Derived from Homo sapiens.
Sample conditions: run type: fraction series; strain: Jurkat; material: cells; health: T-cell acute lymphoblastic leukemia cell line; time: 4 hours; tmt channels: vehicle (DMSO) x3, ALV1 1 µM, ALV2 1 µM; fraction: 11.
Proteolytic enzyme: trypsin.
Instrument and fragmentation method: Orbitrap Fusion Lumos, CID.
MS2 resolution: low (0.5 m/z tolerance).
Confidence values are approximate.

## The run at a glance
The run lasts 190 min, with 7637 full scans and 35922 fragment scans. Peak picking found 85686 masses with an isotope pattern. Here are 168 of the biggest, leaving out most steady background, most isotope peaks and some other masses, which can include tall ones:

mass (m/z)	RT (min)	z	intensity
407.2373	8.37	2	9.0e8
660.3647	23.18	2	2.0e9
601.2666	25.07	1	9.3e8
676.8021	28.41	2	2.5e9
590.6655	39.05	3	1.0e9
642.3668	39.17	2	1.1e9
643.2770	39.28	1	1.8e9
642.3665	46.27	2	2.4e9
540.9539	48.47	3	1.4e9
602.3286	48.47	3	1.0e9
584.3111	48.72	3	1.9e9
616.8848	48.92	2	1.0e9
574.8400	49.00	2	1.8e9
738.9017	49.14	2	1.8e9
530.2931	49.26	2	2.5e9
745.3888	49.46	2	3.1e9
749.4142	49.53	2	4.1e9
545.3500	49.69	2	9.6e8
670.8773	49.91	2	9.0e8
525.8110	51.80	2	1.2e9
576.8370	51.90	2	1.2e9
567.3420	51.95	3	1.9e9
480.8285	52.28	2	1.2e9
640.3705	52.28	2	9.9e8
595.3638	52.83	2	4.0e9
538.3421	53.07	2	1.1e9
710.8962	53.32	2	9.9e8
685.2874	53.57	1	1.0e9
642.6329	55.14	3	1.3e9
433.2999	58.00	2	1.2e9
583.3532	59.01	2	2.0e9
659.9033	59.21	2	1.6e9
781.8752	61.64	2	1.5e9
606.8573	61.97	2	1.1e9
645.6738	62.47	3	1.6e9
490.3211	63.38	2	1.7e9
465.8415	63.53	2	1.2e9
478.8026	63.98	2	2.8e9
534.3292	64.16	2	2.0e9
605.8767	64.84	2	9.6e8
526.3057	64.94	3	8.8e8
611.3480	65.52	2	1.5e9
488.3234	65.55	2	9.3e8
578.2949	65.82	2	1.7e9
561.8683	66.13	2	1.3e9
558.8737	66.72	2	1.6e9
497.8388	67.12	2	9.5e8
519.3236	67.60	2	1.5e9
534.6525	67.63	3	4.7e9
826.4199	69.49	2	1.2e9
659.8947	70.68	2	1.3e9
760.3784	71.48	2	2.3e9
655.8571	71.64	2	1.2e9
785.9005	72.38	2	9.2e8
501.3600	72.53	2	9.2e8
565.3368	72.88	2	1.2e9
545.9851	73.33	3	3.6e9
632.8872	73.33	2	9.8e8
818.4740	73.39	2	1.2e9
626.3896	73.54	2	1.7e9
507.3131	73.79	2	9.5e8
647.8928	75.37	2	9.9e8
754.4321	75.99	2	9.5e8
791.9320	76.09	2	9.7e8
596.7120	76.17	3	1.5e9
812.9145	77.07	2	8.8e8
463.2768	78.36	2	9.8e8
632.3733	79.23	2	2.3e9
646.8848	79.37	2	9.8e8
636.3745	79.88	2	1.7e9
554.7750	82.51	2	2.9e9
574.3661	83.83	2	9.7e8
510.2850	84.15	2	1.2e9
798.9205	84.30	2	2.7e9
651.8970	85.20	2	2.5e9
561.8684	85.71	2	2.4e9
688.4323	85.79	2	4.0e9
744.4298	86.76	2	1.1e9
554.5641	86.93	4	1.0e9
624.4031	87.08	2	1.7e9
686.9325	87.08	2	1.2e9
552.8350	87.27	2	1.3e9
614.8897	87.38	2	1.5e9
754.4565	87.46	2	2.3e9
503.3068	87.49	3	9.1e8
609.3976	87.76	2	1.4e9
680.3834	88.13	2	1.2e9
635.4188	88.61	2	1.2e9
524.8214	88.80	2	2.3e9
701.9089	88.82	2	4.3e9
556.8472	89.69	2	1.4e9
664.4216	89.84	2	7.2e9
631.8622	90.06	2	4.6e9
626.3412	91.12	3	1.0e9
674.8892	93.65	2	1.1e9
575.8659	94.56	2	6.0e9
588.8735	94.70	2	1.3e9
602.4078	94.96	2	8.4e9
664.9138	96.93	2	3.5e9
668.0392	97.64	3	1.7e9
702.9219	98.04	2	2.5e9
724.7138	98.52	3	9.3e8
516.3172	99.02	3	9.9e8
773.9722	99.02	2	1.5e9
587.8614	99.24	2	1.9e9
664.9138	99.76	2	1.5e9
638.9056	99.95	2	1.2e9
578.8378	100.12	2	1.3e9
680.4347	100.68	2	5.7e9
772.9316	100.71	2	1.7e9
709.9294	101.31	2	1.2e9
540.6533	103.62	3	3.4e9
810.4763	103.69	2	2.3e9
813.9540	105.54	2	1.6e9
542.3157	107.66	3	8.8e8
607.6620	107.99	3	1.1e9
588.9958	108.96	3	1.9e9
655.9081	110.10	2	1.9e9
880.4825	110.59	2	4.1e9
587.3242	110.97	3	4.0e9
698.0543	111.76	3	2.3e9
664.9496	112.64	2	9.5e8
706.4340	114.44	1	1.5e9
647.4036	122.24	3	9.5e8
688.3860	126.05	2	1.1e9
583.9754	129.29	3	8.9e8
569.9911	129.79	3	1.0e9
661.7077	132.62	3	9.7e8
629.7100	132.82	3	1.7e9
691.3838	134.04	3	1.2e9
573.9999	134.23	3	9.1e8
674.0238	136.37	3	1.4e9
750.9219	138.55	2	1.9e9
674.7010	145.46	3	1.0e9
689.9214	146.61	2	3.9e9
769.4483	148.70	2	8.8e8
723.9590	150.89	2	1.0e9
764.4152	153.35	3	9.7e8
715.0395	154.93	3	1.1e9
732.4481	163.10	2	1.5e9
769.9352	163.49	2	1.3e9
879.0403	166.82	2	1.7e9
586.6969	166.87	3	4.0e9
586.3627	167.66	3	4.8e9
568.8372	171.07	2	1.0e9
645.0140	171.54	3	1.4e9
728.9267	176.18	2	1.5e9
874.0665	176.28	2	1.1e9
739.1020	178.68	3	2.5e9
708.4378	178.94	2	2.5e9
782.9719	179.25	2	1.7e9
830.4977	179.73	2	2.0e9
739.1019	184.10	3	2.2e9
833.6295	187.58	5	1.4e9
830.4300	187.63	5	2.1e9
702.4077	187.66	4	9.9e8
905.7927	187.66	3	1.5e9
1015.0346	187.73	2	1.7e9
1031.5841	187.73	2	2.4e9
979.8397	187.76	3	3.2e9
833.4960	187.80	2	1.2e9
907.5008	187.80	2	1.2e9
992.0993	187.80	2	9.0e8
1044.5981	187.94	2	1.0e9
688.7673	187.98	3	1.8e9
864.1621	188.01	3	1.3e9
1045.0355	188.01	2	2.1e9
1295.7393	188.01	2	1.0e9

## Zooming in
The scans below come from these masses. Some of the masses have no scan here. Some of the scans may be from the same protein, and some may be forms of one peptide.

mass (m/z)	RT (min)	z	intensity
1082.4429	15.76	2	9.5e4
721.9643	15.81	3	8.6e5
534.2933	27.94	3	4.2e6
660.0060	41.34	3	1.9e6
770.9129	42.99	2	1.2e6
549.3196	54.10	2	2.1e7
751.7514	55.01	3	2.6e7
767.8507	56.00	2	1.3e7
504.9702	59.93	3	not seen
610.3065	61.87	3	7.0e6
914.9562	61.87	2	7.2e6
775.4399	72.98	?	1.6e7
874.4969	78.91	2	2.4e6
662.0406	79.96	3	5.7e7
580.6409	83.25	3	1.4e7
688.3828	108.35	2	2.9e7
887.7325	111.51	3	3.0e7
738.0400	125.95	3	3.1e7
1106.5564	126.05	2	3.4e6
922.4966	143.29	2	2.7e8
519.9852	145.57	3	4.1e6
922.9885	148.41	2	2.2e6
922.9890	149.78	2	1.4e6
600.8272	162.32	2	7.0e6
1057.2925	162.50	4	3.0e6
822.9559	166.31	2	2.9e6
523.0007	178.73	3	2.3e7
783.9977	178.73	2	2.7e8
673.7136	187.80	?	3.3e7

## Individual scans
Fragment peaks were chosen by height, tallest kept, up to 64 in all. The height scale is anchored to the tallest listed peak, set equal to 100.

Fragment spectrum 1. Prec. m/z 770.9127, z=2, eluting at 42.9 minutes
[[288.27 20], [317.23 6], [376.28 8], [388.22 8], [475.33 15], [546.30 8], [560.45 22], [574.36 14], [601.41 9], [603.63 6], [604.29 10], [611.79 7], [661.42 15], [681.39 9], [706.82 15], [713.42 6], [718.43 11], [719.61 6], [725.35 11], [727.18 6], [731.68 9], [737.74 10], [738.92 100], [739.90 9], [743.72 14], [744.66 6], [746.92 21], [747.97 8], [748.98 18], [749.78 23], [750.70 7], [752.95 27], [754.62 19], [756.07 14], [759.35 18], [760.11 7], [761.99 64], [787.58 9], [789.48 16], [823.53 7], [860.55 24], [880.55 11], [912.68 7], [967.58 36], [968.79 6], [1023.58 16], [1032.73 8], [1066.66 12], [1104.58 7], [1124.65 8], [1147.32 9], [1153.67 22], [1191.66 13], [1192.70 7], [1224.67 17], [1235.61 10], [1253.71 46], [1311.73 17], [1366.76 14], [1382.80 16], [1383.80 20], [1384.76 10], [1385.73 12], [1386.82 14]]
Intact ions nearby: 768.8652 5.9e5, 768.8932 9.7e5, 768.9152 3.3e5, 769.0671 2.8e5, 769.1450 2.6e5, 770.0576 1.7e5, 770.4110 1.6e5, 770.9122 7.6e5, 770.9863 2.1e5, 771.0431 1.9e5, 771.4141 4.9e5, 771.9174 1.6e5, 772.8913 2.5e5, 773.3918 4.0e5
Rank 1: [+229.1629]-SASVSGAAYTEIR
Confidence: 99%
Source protein: Serine/threonine-protein kinase ATR (ATR, Q13535)
Identified fragments:
y2: 288.27
b1: 317.23
b2: 388.22
b3: 475.33
a4: 546.30
b4: 574.36
b5: 661.42
y5: 681.39
b6: 718.43
b6 M+1: 719.61
parent-H2O++: 761.99
b7: 789.48
y7: 823.53
b8: 860.55
y8: 880.55
y9: 967.58
b9: 1023.58
y10: 1066.66
b10: 1124.65
y11: 1153.67
y12: 1224.67
b11-H2O: 1235.61
b11: 1253.71
b12: 1366.76

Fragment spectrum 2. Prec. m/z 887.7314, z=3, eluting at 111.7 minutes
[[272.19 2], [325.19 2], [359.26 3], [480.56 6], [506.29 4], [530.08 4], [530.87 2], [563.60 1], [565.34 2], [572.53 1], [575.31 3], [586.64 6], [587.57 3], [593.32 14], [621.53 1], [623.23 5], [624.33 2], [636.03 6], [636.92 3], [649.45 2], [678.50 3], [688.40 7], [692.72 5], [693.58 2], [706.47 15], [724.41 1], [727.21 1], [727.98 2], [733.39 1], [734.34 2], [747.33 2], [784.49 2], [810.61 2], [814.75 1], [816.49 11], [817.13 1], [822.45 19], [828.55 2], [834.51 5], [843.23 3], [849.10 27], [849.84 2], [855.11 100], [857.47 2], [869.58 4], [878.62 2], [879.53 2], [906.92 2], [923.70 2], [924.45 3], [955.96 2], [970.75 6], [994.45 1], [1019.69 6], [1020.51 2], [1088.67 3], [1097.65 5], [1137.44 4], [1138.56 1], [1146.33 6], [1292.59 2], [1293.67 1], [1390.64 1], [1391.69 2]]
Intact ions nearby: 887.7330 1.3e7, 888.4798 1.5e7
Rank 1: unknown

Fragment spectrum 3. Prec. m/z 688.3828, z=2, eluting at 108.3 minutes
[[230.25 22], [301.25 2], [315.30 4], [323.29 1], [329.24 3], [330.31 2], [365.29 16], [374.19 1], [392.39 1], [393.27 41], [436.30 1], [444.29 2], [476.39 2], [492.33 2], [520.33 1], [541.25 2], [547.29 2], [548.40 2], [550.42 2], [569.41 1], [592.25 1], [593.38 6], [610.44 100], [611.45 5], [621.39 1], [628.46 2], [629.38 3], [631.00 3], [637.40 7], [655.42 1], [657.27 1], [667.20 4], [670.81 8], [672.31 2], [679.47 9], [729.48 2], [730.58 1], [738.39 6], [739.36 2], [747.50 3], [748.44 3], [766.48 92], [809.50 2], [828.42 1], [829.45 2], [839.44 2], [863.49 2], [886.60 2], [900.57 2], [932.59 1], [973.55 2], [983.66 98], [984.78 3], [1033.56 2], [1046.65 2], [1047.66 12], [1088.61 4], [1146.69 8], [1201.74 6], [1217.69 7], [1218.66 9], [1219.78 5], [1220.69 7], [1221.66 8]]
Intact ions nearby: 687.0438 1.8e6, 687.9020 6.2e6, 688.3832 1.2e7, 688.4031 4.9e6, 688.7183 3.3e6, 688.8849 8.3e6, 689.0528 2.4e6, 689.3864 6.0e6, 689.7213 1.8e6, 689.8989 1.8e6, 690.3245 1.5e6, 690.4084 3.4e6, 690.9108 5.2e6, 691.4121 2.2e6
Rank 1: [+229.1629]-YPFEPPQIR
Confidence: 99%
Source protein: Ubiquitin-conjugating enzyme E2 T (UBE2T, Q9NPD8)
Identified fragments:
a1: 365.29
b1: 393.27
y5-NH3: 593.38
y5: 610.44
y5 M+1: 611.45
b3: 637.40
parent-H2O++: 679.47
a4: 738.39
b4: 766.48
b5: 863.49
y8: 983.66
y8 M+1: 984.78
b7: 1088.61
b8: 1201.74

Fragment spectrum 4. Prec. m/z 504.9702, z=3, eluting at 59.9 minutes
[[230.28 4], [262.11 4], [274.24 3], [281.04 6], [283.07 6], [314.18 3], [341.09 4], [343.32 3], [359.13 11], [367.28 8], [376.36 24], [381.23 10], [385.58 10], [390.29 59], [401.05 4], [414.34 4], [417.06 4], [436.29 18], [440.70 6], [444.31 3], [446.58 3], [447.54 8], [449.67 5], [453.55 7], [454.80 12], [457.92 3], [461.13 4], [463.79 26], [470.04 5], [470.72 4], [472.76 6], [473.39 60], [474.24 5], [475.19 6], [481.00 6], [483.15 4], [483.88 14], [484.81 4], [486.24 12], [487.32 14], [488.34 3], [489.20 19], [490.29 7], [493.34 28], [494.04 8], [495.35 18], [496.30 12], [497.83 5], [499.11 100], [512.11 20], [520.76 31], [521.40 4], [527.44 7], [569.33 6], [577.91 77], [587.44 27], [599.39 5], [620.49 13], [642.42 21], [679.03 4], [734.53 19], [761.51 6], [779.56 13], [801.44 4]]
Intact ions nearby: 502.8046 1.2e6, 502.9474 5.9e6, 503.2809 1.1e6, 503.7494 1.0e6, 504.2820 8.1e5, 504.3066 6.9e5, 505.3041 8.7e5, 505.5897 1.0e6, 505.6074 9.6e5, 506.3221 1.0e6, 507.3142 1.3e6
Rank 1: [+229.1629]-AIIN[+0.9840]HFNPK[+229.1629]
Confidence: 99%
Source protein: Armadillo-like helical domain-containing protein 3 (ARMH3, Q5T2E6)
Identified fragments:
y1: 376.36
b5++: 390.29
b2: 414.34
y5++: 436.29
b6-H2O++: 454.80
b6++: 463.79
y2: 473.39
y2 M+1: 474.24
y6++: 494.04
parent-H2O+++: 499.11
b7++: 520.76
b3: 527.44
y3: 587.44
b4: 642.42
y4: 734.53
b5-H2O: 761.51
b5: 779.56

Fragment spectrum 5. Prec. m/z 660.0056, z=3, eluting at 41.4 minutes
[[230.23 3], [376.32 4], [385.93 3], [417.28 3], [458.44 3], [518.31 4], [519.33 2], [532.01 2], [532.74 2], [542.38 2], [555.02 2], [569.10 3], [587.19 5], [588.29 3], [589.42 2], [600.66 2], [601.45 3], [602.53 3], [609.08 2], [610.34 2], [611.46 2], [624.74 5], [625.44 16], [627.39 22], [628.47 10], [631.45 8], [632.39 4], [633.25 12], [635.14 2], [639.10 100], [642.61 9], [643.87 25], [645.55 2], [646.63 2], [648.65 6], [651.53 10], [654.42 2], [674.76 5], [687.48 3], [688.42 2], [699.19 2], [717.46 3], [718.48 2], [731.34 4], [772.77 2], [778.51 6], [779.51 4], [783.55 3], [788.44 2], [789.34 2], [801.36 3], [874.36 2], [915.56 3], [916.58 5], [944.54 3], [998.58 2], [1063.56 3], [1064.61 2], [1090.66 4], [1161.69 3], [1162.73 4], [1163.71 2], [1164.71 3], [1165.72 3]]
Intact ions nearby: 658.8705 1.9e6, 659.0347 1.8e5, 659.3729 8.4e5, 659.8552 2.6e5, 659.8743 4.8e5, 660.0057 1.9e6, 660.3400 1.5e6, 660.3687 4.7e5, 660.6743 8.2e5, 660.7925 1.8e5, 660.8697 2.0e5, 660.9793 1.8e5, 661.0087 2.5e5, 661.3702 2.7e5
Rank 1: [+229.1629]-DAATVTQM[+15.9949]HFLTGQGR
Confidence: 90%
Source protein: Lethal(2) giant larvae protein homolog 1 (LLGL1, Q15334)
Identified fragments:
y4: 417.28
y5: 518.31
y5 M+1: 519.33
y9++: 532.01
y6: 631.45
y6 M+1: 632.39
b5: 687.48
y7: 778.51
y8: 915.56
b7: 916.58
b8: 1063.56
b8 M+1: 1064.61

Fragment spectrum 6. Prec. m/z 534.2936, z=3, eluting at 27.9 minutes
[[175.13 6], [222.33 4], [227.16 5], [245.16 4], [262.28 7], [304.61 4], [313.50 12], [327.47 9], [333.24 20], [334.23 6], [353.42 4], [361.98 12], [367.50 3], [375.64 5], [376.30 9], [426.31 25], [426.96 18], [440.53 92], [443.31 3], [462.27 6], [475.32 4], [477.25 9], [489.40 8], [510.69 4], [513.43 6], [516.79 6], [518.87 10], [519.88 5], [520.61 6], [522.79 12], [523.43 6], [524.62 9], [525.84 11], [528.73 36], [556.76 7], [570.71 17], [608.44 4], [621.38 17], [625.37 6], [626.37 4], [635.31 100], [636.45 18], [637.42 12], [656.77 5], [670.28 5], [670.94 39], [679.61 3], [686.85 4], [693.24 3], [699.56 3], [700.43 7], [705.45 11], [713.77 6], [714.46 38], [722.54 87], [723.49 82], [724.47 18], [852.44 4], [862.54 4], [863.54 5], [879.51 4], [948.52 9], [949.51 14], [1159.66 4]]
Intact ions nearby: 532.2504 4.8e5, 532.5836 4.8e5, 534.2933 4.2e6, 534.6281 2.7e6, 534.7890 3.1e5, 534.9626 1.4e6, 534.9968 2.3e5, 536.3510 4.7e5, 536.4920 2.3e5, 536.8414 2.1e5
Rank 1: [+229.1629]-GRPLPEPYEASR
Confidence: 99%
Source protein: Lethal(2) giant larvae protein homolog 1 (LLGL1, Q15334)
Identified fragments:
y1: 175.13
b2++: 222.33
y2-NH3: 245.16
y2: 262.28
y5++: 313.50
b4++: 327.47
y3: 333.24
y6++: 361.98
y7++ or b2-NH3: 426.31
b6++: 440.53
b2: 443.31
y4: 462.27
parent-H2O+++: 528.73
b8++ or y10-H2O++: 570.71
y5: 625.37
b9++: 635.31
b10++: 670.28
y6: 722.54
b6-NH3: 862.54
b6: 879.51
y8: 948.52

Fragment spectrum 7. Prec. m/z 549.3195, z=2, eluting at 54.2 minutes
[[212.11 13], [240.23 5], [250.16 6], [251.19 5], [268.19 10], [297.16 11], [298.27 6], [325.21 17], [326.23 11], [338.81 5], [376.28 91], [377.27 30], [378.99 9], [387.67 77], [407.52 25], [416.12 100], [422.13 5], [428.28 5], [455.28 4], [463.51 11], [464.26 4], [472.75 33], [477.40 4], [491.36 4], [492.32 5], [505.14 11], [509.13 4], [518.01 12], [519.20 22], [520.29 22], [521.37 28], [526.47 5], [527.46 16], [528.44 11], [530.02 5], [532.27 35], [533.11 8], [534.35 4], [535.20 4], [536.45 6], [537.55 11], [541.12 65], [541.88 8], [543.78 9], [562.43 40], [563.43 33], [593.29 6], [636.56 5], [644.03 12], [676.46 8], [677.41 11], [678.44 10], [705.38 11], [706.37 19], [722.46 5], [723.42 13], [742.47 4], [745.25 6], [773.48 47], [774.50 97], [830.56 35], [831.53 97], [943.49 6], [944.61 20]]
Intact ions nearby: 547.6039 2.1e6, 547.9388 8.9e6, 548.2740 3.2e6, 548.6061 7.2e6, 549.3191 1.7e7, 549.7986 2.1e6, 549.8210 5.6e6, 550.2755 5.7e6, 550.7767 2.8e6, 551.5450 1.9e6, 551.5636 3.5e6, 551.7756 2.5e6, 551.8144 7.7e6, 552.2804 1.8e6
Rank 1: GPLGPNWK[+229.1629]
Confidence: 99%
Source protein: Phosphatidylinositol transfer protein beta isoform (PITPNB, P48739) (or a close relative)
Identified fragments:
a3: 240.23
b3-H2O: 250.16
b3: 268.19
b4: 325.21
y1: 376.28
y1 M+1: 377.27
y4++: 387.67
y5++: 416.12
b5: 422.13
y6++: 472.75
b6-NH3: 519.20
b6: 536.45
y2: 562.43
y3: 676.46
b7-NH3: 705.38
b7: 722.46
y4: 773.48
y5: 830.56
y6: 943.49

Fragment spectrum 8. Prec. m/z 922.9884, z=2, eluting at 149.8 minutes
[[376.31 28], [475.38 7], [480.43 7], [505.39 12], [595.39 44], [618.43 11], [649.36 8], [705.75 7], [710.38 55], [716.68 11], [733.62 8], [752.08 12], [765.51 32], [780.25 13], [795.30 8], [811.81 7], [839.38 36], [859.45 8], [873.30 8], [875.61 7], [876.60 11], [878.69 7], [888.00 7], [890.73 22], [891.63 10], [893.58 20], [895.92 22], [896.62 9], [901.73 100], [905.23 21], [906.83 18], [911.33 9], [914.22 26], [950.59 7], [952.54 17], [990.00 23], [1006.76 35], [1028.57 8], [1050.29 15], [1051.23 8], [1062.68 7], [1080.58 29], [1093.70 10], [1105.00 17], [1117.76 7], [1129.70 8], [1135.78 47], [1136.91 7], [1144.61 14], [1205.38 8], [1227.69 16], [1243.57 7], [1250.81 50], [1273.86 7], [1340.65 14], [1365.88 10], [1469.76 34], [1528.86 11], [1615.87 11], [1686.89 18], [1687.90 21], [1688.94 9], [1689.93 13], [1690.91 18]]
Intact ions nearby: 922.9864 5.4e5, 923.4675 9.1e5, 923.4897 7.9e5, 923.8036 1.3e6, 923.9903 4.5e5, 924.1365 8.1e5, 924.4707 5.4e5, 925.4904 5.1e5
Rank 1: [+229.1629]-SYN[+0.9840]DELQFLEK[+229.1629]
Confidence: 99%
Source protein: RNA-splicing ligase RtcB homolog (RTCB, Q9Y3I0)
Identified fragments:
y1: 376.31
b2: 480.43
y2: 505.39
b3: 595.39
y3: 618.43
b4: 710.38
y4: 765.51
b5: 839.38
y5-H2O: 875.61
y5-NH3: 876.60
y5: 893.58
parent-H2O++: 914.22
b6: 952.54
y6: 1006.76
b7-H2O: 1062.68
b7: 1080.58
y7-H2O: 1117.76
y7: 1135.78
y7 M+1: 1136.91
b8: 1227.69
y8: 1250.81
b9: 1340.65
y9: 1365.88
b10: 1469.76
y10: 1528.86

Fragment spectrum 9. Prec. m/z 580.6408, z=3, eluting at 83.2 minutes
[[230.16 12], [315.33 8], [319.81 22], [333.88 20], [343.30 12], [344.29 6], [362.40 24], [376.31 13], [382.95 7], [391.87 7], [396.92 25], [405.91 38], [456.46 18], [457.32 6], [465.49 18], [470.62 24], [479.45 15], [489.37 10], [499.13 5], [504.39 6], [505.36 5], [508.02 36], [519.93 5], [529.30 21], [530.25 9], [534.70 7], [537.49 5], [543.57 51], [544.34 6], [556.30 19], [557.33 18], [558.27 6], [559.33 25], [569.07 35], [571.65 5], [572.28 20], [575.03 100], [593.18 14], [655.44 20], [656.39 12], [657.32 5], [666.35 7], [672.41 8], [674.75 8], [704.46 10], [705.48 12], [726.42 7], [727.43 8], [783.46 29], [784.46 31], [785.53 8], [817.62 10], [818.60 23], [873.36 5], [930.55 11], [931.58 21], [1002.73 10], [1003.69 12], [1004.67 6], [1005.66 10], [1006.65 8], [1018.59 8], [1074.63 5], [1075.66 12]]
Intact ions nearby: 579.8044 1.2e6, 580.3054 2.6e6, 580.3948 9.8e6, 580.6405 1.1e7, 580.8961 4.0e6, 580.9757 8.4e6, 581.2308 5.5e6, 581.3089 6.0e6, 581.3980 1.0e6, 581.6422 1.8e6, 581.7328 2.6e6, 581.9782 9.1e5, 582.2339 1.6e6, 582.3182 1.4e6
Rank 1: [+229.1629]-EIGHGSFGAVYFAR
Confidence: 99%
Source protein: Serine/threonine-protein kinase TAO1 (TAOK1, Q7L7X3) (or a close relative)
Identified fragments:
b4++: 333.88
b5++: 362.40
y3-NH3: 376.31
b6++: 405.91
b7++: 479.45
b8++: 508.02
b3: 529.30
b3 M+1: 530.25
b9++: 543.57
y4: 556.30
parent-H2O+++: 575.03
b10++: 593.18
y5: 655.44
b4: 666.35
b5-H2O: 705.48
y6: 726.42
y7 or b13++: 783.46
y8: 930.55
y10: 1074.63

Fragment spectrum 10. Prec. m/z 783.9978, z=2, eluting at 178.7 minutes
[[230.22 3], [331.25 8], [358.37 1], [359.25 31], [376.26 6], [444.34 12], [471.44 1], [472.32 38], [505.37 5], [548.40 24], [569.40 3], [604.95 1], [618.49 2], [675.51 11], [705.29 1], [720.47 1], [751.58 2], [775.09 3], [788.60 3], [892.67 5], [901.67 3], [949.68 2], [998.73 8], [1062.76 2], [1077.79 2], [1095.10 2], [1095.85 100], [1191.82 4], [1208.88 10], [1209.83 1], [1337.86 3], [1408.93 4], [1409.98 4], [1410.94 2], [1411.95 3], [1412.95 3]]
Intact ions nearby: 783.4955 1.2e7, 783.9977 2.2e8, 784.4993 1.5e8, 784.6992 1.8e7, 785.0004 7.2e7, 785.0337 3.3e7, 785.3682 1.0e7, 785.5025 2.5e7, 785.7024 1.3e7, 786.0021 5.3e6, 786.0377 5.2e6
Rank 1: [+229.1629]-EIPPLLGLEK[+229.1629]
Confidence: 99%
Source protein: HAUS augmin-like complex subunit 4 (HAUS4, Q9H6D7)
Identified fragments:
a1: 331.25
y1-H2O: 358.37
b1: 359.25
y1: 376.26
a2: 444.34
b2: 472.32
y2: 505.37
y8++: 548.40
b3: 569.40
y3: 618.49
y4: 675.51
parent-H2O++: 775.09
y5: 788.60
b6: 892.67
y6: 901.67
b7: 949.68
y7: 998.73
b8: 1062.76
y8-H2O: 1077.79
y8: 1095.85
y9: 1208.88
y9 M+1: 1209.83

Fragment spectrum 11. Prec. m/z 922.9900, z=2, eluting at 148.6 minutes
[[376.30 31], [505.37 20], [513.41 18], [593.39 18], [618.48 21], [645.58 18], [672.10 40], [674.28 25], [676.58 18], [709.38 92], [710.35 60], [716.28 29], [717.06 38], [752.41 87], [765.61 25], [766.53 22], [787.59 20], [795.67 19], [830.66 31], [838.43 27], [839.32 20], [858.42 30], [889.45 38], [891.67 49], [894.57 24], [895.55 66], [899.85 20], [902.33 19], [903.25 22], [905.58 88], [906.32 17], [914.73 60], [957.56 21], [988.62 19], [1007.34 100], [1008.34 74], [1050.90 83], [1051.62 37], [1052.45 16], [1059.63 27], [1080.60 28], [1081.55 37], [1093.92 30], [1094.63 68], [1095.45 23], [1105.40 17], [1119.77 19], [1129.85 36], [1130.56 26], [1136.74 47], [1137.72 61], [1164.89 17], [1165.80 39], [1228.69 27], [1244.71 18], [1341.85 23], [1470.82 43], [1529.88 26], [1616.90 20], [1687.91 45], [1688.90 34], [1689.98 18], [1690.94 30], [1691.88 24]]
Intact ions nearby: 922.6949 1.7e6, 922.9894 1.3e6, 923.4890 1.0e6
Same precursor as scan 8. A modification may sit on another residue here, which would move the fragments between the two sites. Shared peaks include scan 8's b7, y1, y2, y3 and y4.
Rank 1: [+229.1629]-SYNDELQ[+0.9840]FLEK[+229.1629]
Confidence: 99%
Source protein: RNA-splicing ligase RtcB homolog (RTCB, Q9Y3I0)
Identified fragments:
y1: 376.30
y2: 505.37
y3: 618.48
b4: 709.38
y4: 765.61
b5: 838.43
y5: 894.57
y6: 1007.34
y6 M+1: 1008.34
b7: 1080.60
y7: 1136.74

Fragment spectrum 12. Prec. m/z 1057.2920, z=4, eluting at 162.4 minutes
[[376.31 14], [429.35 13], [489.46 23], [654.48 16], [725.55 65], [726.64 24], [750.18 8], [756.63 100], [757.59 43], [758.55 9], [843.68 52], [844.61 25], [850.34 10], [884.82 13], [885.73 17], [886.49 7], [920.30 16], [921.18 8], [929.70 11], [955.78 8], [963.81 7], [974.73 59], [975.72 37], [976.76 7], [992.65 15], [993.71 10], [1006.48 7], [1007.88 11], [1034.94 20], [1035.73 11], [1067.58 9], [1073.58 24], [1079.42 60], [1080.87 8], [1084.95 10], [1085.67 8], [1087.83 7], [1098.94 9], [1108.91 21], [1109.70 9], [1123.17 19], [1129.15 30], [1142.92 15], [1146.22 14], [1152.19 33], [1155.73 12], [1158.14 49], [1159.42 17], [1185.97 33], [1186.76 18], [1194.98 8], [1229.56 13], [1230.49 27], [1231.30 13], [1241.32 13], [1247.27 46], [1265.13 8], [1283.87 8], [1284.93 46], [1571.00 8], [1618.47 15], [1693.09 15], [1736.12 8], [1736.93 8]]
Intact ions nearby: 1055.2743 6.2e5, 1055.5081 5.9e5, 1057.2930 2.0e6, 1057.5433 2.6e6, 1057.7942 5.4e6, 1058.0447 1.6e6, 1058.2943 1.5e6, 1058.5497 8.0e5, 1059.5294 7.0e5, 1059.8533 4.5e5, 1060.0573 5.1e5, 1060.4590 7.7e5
Rank 1: [+229.1629]-AQPGAAPGIYQQSAEASSSQGTAANSQSYTIMSPAVLK[+229.1629]
Confidence: 99%
Source protein: RNA-binding protein 10 (RBM10, P98175)
Identified fragments:
y1: 376.31
b2: 429.35
y2: 489.46
b5: 654.48
b6: 725.55
b6 M+1: 726.64
b13++: 750.18
y5: 756.63
y5 M+1: 757.59
y6: 843.68
y6 M+1: 844.61
y14++: 884.82
b16++: 885.73
y15++: 920.30
y16++: 955.78
y7: 974.73
y7 M+1: 975.72
b9: 992.65
b9 M+1: 993.71
y17++: 1006.48
y18++: 1034.94
y8: 1087.83
y19++: 1098.94
b21++: 1108.91
b10: 1155.73
b22++: 1159.42
y21++: 1185.97
b23++: 1194.98
y22++: 1229.56
b24++: 1230.49
y23++: 1265.13
b11: 1283.87
b33++: 1736.12

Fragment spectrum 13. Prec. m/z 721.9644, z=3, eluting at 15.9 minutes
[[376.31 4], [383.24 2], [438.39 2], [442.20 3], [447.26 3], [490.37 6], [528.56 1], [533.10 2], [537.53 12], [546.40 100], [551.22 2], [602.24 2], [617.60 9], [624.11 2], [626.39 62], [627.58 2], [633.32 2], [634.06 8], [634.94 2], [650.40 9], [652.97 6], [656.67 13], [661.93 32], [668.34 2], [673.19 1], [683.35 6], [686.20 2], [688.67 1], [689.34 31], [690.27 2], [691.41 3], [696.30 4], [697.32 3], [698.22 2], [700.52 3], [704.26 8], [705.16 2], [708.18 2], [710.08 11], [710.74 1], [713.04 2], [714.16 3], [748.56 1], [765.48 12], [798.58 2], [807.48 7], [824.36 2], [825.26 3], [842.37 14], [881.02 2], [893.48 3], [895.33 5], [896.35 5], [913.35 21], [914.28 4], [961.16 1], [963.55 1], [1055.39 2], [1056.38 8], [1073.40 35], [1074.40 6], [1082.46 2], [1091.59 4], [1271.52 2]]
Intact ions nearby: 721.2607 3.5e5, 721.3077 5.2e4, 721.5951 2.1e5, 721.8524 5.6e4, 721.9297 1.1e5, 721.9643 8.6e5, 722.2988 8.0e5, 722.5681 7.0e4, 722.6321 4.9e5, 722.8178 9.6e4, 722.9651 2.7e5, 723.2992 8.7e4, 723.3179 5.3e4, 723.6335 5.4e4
Rank 1: ENC[+57.0215]M[+15.9949]YQAC[+57.0215]PTQDC[+57.0215]NK[+229.1629]
Confidence: 99%
Source protein: Replication protein A 70 kDa DNA-binding subunit (RPA1, P27694)
Identified fragments:
y1: 376.31
y5++: 447.26
y2: 490.37
b8++ or y7-H2O++: 537.53
y7++: 546.40
b4: 551.22
y8-H2O++: 617.60
y8++: 626.39
y3: 650.40
y9-H2O++: 652.97
y9++: 661.93
b11-H2O++: 691.41
b5-H2O: 696.30
b11++: 700.52
b5: 714.16
y4: 765.48
y11++: 807.48
b6-H2O: 824.36
b6-NH3: 825.26
b6: 842.37
y5: 893.48
b7: 913.35
b7 M+1: 914.28
b8-H2O: 1055.39
b8-NH3: 1056.38
b8: 1073.40
b8 M+1: 1074.40
y7: 1091.59
b10: 1271.52

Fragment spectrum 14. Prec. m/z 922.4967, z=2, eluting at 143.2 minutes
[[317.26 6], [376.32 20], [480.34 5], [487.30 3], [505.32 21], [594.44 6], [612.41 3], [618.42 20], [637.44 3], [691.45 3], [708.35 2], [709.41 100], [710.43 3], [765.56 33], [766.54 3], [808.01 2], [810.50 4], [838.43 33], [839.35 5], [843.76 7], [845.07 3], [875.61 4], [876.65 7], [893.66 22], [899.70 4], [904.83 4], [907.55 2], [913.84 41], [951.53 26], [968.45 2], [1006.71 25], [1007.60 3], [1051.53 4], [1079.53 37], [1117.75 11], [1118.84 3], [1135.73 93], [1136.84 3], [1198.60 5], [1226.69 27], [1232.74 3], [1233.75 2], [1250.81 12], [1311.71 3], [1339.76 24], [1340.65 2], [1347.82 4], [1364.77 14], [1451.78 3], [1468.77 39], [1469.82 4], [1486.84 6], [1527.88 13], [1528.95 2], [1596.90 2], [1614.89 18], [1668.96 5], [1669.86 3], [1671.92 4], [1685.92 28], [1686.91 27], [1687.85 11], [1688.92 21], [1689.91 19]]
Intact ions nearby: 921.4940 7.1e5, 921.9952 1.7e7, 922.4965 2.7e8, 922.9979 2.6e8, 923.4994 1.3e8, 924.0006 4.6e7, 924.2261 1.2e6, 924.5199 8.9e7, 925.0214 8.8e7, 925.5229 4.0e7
Compared with scan 8, this peptide measures about 0.98 Da lighter. The peaks in common include that scan's y1, y2, y3, y4, y5, y6, y7 and y8.
Rank 1: [+229.1629]-SYNDELQFLEK[+229.1629]
Confidence: 99%
Source protein: RNA-splicing ligase RtcB homolog (RTCB, Q9Y3I0)
Identified fragments:
b1: 317.26
y1: 376.32
b2: 480.34
y2-H2O: 487.30
y2: 505.32
b3: 594.44
y3: 618.42
b4-H2O: 691.45
b4: 709.41
b4 M+1: 710.43
y4: 765.56
y4 M+1: 766.54
a5: 810.50
b5: 838.43
b5 M+1: 839.35
y5-H2O: 875.61
y5-NH3: 876.65
y5: 893.66
parent-H2O++: 913.84
b6: 951.53
y6: 1006.71
y6 M+1: 1007.60
a7: 1051.53
b7: 1079.53
y7-H2O: 1117.75
y7-H2O M+1: 1118.84
y7: 1135.73
y7 M+1: 1136.84
a8: 1198.60
b8: 1226.69
y8-H2O: 1232.74
y8: 1250.81
a9: 1311.71
b9: 1339.76
b9 M+1: 1340.65
y9-NH3: 1347.82
y9: 1364.77
b10-NH3: 1451.78
b10: 1468.77
b10 M+1: 1469.82
y10: 1527.88
y10 M+1: 1528.95

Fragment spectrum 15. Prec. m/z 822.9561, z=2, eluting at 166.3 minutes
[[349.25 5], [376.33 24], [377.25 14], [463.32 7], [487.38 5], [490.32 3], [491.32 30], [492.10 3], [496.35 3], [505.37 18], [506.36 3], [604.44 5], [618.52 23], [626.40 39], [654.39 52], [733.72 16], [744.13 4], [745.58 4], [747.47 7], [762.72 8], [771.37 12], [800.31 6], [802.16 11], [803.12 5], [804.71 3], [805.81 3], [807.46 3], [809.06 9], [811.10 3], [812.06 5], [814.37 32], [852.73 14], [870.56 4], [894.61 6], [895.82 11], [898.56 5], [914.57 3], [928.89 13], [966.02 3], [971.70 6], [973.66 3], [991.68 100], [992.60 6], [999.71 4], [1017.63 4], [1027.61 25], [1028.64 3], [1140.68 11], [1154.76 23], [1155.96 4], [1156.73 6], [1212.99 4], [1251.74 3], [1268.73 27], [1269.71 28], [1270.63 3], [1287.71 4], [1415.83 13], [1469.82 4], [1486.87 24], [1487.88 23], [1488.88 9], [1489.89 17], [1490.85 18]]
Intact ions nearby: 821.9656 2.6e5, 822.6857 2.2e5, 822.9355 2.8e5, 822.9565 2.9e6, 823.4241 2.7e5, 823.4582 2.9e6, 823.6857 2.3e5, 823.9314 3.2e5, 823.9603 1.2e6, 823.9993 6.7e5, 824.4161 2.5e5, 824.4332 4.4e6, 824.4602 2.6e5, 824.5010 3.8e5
Rank 1: [+229.1629]-FNYPFELEK[+229.1629]
Confidence: 99%
Source protein: tRNA (cytosine(34)-C(5))-methyltransferase, mitochondrial (NSUN3, Q9H649)
Identified fragments:
a1: 349.25
y1: 376.33
b1: 377.25
a2: 463.32
b2: 491.32
y6++: 496.35
y2: 505.37
y2 M+1: 506.36
y3: 618.52
a3: 626.40
b3: 654.39
y4: 747.47
parent-H2O++: 814.37
a5: 870.56
y5: 894.61
b5: 898.56
y6-H2O: 973.66
y6: 991.68
y6 M+1: 992.60
b6: 1027.61
b6 M+1: 1028.64
b7: 1140.68
y7: 1154.76
y8: 1268.73
b8: 1269.71
b8 M+1: 1270.63

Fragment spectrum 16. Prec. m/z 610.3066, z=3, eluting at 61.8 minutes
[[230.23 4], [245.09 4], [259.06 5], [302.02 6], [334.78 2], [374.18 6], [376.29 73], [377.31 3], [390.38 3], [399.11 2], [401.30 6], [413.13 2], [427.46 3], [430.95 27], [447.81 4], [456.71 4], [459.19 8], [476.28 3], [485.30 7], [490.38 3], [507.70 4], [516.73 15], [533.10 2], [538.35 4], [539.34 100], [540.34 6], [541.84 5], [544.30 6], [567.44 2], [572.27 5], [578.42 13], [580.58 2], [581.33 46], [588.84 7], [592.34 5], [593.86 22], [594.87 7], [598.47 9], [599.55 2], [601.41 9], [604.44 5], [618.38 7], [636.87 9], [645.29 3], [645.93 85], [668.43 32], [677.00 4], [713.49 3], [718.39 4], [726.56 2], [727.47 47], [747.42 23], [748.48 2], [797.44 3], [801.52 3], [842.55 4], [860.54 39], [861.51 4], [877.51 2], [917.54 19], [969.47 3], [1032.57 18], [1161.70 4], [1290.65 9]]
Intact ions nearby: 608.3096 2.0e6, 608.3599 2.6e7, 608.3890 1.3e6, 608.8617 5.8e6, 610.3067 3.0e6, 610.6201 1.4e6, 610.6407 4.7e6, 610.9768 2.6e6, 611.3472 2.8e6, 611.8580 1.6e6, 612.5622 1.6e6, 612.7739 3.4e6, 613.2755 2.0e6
Rank 1: [+229.1629]-MEQELGDEEYK[+229.1629]
Confidence: 99%
Source protein: Guanine nucleotide exchange protein SMCR8 (SMCR8, Q8TEV9)
Identified fragments:
y3++: 334.78
y1: 376.29
y1 M+1: 377.31
b5++: 430.95
y5++: 456.71
y6++: 485.30
b2: 490.38
b7++: 516.73
y2: 539.34
y2 M+1: 540.34
y7++: 541.84
b8++: 581.33
b3-NH3: 601.41
b3: 618.38
b9-H2O++: 636.87
b9++: 645.93
y3: 668.43
b10-H2O++: 718.39
b10++: 727.47
b4: 747.42
b4 M+1: 748.48
y4: 797.44
b5: 860.54
b5 M+1: 861.51
b6: 917.54
y6: 969.47
b7: 1032.57
b8: 1161.70
b9: 1290.65

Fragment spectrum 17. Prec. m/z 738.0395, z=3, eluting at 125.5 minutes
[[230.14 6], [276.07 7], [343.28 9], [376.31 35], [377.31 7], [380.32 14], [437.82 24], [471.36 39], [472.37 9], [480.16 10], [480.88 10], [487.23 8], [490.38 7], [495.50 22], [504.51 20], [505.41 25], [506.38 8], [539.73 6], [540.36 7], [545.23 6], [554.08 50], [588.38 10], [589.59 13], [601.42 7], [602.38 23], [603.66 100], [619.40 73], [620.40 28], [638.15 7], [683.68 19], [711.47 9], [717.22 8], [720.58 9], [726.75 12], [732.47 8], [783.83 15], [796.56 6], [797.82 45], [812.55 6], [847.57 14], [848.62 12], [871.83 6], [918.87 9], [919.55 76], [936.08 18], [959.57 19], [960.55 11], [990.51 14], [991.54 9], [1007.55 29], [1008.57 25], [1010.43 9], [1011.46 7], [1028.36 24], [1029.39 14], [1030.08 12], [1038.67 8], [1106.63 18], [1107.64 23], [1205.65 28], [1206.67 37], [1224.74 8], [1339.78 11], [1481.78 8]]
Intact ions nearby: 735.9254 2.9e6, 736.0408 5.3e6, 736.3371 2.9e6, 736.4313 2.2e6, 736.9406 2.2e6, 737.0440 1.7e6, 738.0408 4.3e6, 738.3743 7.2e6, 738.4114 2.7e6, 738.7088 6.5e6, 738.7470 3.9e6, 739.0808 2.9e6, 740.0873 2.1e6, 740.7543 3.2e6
Rank 1: [+229.1629]-IQPEDM[+15.9949]FVC[+57.0215]DINEK[+229.1629]
Confidence: 99%
Source protein: Methylthioribulose-1-phosphate dehydratase (APIP, Q96GX9)
Identified fragments:
b1: 343.28
y1: 376.31
y1 M+1: 377.31
b2: 471.36
b2 M+1: 472.37
y2-H2O: 487.23
y6++: 504.51
y2: 505.41
y2 M+1: 506.38
a3: 540.36
y7++ or b7++: 554.08
y3-H2O: 601.42
y3-NH3: 602.38
b8++: 603.66
y3: 619.40
y3 M+1: 620.40
b9++: 683.68
y4: 732.47
b11++: 797.82
b5: 812.55
y5: 847.57
y12++: 871.83
b13++: 918.87
b6: 959.57
b6 M+1: 960.55
y6-NH3: 990.51
y6-NH3 M+1: 991.54
y6: 1007.55
y7 or b7: 1106.63
b8: 1205.65

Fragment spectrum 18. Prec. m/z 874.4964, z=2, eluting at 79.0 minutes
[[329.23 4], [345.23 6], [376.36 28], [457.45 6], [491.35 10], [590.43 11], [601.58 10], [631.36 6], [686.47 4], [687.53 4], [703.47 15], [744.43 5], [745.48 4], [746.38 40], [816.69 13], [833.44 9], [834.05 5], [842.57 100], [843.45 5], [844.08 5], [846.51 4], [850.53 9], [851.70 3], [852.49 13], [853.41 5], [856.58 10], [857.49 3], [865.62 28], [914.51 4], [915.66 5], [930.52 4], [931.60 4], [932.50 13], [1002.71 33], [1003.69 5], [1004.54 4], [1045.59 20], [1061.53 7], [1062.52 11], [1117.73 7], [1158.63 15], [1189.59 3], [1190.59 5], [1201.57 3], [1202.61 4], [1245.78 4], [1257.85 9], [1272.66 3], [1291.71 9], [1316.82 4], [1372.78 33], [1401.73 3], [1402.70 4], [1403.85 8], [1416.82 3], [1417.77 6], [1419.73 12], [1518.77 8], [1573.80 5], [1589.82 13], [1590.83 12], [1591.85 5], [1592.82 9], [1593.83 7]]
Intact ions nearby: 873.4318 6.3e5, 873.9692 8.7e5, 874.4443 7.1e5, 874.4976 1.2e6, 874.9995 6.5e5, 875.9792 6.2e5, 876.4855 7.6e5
Rank 1: [+229.1629]-DSAQN[+0.9840]SVIIVDK[+229.1629]
Confidence: 98%
Source protein: Transferrin receptor protein 1 (TFRC, P02786)
Identified fragments:
b1: 345.23
y1: 376.36
y2: 491.35
y3: 590.43
b4: 631.36
y4-NH3: 686.47
y4: 703.47
b5: 746.38
y5: 816.69
b6: 833.44
parent-H2O++: 865.62
b7-H2O: 914.51
y6: 915.66
b7: 932.50
y7: 1002.71
y7 M+1: 1003.69
b8: 1045.59
y8: 1117.73
b9: 1158.63
y9: 1245.78
b10: 1257.85
y10: 1316.82
b11: 1372.78
y11: 1403.85

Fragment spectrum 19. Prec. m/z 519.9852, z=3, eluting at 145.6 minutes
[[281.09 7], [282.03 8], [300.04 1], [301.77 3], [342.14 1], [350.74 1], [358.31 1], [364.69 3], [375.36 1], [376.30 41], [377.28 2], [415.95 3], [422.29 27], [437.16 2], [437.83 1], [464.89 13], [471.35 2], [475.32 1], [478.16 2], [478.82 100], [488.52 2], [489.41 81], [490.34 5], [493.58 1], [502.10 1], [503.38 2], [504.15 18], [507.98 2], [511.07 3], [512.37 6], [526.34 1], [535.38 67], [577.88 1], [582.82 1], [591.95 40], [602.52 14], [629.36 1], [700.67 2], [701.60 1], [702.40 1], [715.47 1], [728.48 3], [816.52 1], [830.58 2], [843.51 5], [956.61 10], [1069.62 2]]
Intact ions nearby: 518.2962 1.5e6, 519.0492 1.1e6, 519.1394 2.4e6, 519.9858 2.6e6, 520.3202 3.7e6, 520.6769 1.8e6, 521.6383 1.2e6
Rank 1: [+229.1629]-HDFVDLIIK[+229.1629]
Confidence: 99%
Source protein: Serine/threonine-protein phosphatase 6 regulatory subunit 3 (PPP6R3, Q5H9R7)
Identified fragments:
y3++: 301.77
b4++: 364.69
y1: 376.30
y1 M+1: 377.28
y5++: 415.95
b5++: 422.29
y6++: 464.89
b6++: 478.82
y2: 489.41
y2 M+1: 490.34
b7++: 535.38
b8++: 591.95
y3: 602.52
b4: 728.48
y5: 830.58
b5: 843.51
b6: 956.61
b7: 1069.62

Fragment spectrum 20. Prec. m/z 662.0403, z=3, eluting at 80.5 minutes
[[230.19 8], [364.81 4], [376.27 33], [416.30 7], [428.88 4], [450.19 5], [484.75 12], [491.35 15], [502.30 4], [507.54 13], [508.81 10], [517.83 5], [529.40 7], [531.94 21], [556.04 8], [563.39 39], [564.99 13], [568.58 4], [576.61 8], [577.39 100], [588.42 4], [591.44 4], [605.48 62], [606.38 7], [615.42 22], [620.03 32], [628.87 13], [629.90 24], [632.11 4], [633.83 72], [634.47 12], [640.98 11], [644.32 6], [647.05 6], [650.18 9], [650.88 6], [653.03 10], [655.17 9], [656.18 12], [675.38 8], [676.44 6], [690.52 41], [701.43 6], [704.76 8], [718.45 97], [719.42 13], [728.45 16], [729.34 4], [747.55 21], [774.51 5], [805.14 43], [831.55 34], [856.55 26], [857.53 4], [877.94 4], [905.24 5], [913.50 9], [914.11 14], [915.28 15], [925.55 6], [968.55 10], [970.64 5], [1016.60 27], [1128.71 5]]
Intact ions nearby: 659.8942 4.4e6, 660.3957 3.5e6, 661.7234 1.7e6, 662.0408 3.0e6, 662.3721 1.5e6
Rank 1: [+229.1629]-GGASIIQC[+57.0215]HILNDK[+229.1629]
Confidence: 99%
Source protein: WD repeat-containing protein 48 (WDR48, Q8TAF3)
Identified fragments:
y1: 376.27
y5++: 416.30
b7++: 428.88
y6++: 484.75
y2: 491.35
b4: 502.30
b8++: 508.81
y7-H2O++: 556.04
y7++: 564.99
b9++: 577.39
y3-NH3: 588.42
y3: 605.48
y3 M+1: 606.38
b5: 615.42
y8-H2O++: 620.03
y8++: 628.87
b10++: 633.83
parent-H2O+++: 656.18
b11++: 690.52
y4-NH3: 701.43
y4: 718.45
y4 M+1: 719.42
b6: 728.45
b6 M+1: 729.34
b12++: 747.55
b13++: 805.14
y5: 831.55
b7: 856.55
b7 M+1: 857.53
y6: 968.55
b8: 1016.60
y7: 1128.71

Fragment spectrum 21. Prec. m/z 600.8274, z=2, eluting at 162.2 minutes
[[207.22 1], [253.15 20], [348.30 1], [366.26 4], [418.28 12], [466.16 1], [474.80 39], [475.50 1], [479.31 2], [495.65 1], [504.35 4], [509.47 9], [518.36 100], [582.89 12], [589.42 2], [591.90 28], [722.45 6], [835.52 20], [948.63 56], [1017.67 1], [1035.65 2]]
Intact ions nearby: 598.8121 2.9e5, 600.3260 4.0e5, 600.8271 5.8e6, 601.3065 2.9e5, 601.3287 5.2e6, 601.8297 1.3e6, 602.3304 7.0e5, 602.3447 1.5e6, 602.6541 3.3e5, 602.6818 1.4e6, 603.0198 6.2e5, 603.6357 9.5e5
Rank 1: [+229.1629]-YNSQLLSF
Confidence: 99%
Source protein: Transferrin receptor protein 1 (TFRC, P02786)
Identified fragments:
y2: 253.15
y3: 366.26
y5-H2O: 589.42
parent-H2O++: 591.90
b4: 722.45
b5: 835.52
b6: 948.63
b7-H2O: 1017.67
b7: 1035.65

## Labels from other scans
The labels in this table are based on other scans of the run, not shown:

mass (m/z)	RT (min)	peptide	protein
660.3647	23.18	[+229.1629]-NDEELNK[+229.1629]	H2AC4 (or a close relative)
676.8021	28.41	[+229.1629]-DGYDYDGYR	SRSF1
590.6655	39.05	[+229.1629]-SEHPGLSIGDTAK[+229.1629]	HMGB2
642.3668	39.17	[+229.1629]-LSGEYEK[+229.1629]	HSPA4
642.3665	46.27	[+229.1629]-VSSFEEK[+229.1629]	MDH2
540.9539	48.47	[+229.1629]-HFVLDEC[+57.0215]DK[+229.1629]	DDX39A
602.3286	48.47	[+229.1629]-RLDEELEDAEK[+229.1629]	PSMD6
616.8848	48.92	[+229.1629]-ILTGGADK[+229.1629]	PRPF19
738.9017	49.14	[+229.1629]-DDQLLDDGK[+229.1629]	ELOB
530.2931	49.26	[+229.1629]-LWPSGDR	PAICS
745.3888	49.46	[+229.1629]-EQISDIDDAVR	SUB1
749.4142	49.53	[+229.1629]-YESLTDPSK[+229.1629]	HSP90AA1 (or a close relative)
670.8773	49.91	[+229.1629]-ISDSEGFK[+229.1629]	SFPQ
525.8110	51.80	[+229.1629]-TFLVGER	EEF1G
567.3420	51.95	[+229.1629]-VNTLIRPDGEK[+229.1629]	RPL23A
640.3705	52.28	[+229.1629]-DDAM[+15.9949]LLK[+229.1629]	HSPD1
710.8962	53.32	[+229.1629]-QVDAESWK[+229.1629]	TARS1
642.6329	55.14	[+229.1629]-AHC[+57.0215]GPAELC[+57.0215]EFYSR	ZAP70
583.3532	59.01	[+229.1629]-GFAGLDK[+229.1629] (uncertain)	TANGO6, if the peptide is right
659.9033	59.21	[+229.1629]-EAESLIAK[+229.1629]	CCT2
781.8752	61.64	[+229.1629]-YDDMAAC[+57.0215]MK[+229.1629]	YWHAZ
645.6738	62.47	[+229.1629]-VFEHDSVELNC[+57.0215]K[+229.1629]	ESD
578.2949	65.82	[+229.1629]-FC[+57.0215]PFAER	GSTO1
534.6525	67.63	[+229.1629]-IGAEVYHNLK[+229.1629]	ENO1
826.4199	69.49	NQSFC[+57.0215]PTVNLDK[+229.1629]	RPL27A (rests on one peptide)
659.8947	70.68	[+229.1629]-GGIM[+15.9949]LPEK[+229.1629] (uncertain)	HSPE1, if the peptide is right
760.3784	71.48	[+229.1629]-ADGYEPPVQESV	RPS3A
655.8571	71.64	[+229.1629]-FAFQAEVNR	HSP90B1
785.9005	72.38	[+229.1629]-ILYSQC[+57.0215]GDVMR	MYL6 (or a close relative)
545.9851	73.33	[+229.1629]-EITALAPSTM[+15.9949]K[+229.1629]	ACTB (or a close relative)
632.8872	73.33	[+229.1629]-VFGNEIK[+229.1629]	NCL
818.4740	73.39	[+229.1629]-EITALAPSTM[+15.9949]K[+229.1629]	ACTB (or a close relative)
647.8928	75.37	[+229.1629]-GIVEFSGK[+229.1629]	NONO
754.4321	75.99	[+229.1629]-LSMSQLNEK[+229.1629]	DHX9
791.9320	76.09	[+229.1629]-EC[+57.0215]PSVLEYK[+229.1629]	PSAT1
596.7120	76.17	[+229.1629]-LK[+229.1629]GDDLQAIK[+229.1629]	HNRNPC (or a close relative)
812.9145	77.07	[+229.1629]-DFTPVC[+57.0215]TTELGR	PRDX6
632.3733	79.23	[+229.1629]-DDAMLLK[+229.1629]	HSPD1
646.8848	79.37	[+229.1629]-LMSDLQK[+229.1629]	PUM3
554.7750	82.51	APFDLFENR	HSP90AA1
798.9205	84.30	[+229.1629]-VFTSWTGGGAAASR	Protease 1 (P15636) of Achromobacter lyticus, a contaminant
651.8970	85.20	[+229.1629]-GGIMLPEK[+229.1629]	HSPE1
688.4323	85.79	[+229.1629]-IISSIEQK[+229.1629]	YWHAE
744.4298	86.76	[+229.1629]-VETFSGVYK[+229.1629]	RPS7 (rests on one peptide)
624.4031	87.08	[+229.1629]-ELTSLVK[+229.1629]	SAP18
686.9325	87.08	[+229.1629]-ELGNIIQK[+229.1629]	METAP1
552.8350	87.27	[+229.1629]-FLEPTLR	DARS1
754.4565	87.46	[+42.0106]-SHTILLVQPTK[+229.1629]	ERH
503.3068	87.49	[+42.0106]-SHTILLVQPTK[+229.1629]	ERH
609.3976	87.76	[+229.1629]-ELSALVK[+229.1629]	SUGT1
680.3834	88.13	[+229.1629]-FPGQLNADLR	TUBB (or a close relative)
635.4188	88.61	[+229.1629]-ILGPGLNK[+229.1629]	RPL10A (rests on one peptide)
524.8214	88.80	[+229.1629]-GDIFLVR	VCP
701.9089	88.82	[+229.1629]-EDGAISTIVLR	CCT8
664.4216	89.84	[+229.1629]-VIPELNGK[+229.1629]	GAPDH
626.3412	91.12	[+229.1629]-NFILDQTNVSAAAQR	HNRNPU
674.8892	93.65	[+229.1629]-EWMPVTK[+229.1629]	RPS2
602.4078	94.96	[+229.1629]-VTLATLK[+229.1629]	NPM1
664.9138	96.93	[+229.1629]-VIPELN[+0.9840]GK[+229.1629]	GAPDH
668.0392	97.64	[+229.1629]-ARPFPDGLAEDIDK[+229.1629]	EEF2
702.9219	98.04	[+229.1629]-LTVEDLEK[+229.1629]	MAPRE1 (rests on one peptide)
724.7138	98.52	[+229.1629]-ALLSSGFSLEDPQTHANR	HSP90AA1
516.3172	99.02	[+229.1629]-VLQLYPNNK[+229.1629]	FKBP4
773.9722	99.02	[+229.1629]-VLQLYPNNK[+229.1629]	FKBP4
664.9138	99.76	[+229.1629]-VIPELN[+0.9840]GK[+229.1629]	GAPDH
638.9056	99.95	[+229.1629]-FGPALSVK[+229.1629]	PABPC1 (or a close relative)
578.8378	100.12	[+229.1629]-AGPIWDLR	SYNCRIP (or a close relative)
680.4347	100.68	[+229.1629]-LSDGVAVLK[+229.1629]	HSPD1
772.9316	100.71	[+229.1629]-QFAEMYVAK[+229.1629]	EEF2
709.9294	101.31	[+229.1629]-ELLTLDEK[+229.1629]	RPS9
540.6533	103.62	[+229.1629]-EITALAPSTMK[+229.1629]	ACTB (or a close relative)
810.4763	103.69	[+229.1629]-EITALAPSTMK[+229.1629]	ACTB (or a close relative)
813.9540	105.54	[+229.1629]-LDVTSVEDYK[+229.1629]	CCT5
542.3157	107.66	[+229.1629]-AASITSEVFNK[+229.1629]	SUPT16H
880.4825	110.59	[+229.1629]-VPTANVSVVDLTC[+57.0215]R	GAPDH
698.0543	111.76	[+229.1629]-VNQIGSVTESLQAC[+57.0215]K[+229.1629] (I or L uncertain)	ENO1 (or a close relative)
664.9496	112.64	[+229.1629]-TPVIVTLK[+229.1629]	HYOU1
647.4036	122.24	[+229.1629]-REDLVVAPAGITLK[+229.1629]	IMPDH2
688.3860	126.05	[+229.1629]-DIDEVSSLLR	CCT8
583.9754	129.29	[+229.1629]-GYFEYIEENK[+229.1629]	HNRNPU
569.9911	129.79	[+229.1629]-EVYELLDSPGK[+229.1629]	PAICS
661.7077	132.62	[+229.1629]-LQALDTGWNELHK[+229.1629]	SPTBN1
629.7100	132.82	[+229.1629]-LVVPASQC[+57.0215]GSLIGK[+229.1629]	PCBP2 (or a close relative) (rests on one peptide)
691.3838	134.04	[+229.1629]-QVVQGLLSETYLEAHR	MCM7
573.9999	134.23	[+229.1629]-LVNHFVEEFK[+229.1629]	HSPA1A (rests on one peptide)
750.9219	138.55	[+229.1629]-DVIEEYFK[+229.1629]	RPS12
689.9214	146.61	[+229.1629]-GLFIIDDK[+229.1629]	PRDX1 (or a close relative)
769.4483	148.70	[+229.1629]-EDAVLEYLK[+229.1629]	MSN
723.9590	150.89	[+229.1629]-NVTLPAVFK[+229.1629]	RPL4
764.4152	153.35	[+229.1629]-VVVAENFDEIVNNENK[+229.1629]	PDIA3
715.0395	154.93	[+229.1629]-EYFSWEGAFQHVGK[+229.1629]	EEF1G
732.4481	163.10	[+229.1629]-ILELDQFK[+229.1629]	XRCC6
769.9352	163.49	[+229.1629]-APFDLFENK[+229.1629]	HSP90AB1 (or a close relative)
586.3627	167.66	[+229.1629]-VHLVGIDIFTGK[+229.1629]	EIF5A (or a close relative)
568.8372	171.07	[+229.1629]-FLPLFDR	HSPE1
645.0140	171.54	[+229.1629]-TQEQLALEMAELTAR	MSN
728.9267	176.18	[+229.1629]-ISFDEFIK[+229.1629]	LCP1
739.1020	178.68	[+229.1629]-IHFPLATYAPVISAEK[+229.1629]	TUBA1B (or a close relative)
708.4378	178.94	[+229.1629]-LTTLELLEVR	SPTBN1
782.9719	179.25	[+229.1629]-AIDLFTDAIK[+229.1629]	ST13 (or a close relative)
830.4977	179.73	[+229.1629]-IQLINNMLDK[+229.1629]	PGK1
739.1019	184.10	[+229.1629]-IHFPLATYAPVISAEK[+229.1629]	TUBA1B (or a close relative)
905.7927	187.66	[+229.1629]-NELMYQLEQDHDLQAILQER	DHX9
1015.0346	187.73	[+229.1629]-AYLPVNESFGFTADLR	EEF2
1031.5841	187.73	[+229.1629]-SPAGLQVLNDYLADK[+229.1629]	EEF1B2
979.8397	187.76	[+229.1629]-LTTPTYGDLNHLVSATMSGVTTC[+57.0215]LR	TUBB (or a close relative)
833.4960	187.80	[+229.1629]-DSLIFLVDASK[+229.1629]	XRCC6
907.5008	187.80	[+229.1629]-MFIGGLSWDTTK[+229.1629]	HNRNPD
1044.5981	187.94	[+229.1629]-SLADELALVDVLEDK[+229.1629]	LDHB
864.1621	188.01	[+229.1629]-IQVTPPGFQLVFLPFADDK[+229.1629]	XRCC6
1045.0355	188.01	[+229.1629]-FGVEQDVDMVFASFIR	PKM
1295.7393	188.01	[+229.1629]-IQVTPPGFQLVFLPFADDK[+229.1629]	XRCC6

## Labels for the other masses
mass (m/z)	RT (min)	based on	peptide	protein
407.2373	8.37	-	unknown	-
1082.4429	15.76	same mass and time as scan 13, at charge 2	ENC[+57.0215]M[+15.9949]YQAC[+57.0215]PTQDC[+57.0215]NK[+229.1629]	RPA1
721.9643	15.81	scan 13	ENC[+57.0215]M[+15.9949]YQAC[+57.0215]PTQDC[+57.0215]NK[+229.1629]	RPA1
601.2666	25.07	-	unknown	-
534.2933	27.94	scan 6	[+229.1629]-GRPLPEPYEASR	LLGL1
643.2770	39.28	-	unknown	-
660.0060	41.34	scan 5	[+229.1629]-DAATVTQM[+15.9949]HFLTGQGR	LLGL1
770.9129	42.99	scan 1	[+229.1629]-SASVSGAAYTEIR	ATR
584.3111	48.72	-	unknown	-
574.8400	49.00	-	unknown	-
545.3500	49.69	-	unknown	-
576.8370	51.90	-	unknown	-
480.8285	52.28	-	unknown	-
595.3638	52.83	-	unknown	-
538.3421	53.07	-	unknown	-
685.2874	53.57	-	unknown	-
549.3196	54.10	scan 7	GPLGPNWK[+229.1629]	PITPNB (or a close relative)
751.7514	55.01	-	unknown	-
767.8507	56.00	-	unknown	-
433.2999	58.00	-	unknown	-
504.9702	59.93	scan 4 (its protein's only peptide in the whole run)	[+229.1629]-AIIN[+0.9840]HFNPK[+229.1629]	ARMH3 (rests on one peptide)
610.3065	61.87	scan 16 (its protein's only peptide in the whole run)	[+229.1629]-MEQELGDEEYK[+229.1629]	SMCR8 (rests on one peptide)
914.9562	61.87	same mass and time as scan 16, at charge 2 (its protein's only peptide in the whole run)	[+229.1629]-MEQELGDEEYK[+229.1629]	SMCR8 (rests on one peptide)
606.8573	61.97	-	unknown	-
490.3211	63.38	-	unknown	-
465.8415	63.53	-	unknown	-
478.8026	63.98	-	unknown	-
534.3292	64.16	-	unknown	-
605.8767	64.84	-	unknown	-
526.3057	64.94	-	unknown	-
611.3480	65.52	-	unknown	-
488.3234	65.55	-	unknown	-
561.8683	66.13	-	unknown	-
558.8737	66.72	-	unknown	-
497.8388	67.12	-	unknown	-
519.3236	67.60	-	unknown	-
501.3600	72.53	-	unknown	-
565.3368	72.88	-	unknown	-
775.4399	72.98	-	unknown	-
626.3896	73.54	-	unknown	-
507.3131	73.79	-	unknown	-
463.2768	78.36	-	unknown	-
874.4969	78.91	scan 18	[+229.1629]-DSAQN[+0.9840]SVIIVDK[+229.1629]	TFRC
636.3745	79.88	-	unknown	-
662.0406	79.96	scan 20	[+229.1629]-GGASIIQC[+57.0215]HILNDK[+229.1629]	WDR48
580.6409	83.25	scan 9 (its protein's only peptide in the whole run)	[+229.1629]-EIGHGSFGAVYFAR	TAOK1 (or a close relative) (rests on one peptide)
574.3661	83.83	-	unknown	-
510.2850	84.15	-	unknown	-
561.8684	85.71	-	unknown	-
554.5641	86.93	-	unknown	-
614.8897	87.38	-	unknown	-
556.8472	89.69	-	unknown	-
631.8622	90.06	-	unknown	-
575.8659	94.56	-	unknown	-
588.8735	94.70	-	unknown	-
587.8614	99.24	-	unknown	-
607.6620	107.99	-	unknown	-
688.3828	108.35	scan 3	[+229.1629]-YPFEPPQIR	UBE2T
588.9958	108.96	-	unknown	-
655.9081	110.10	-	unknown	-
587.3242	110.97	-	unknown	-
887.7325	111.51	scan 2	unknown	-
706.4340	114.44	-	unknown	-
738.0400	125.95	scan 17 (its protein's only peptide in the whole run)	[+229.1629]-IQPEDM[+15.9949]FVC[+57.0215]DINEK[+229.1629]	APIP (rests on one peptide)
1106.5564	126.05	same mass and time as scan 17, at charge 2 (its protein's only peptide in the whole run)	[+229.1629]-IQPEDM[+15.9949]FVC[+57.0215]DINEK[+229.1629]	APIP (rests on one peptide)
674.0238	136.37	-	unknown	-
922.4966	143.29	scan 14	[+229.1629]-SYNDELQFLEK[+229.1629]	RTCB
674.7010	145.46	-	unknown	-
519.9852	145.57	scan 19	[+229.1629]-HDFVDLIIK[+229.1629]	PPP6R3
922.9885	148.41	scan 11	[+229.1629]-SYNDELQ[+0.9840]FLEK[+229.1629]	RTCB
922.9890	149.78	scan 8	[+229.1629]-SYN[+0.9840]DELQFLEK[+229.1629]	RTCB
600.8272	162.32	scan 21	[+229.1629]-YNSQLLSF	TFRC
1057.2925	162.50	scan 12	[+229.1629]-AQPGAAPGIYQQSAEASSSQGTAANSQSYTIMSPAVLK[+229.1629]	RBM10
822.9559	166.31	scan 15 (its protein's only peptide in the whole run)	[+229.1629]-FNYPFELEK[+229.1629]	NSUN3 (rests on one peptide)
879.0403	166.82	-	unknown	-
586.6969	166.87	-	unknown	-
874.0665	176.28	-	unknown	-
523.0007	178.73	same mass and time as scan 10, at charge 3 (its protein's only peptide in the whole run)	[+229.1629]-EIPPLLGLEK[+229.1629]	HAUS4 (rests on one peptide)
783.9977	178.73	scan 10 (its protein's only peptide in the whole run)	[+229.1629]-EIPPLLGLEK[+229.1629]	HAUS4 (rests on one peptide)
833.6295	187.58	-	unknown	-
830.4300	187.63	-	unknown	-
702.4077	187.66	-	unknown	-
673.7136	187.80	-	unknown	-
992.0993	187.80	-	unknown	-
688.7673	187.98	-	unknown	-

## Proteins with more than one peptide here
- Scans 5 and 6: 2 peptides of Lethal(2) giant larvae protein homolog 1 (LLGL1, Q15334). These scans cover residues 74-89 and 800-811 of its 1064 residues.
- Scans 18 and 21: 2 peptides of Transferrin receptor protein 1 (TFRC, P02786). These scans cover residues 194-205 and 614-621 of its 760 residues.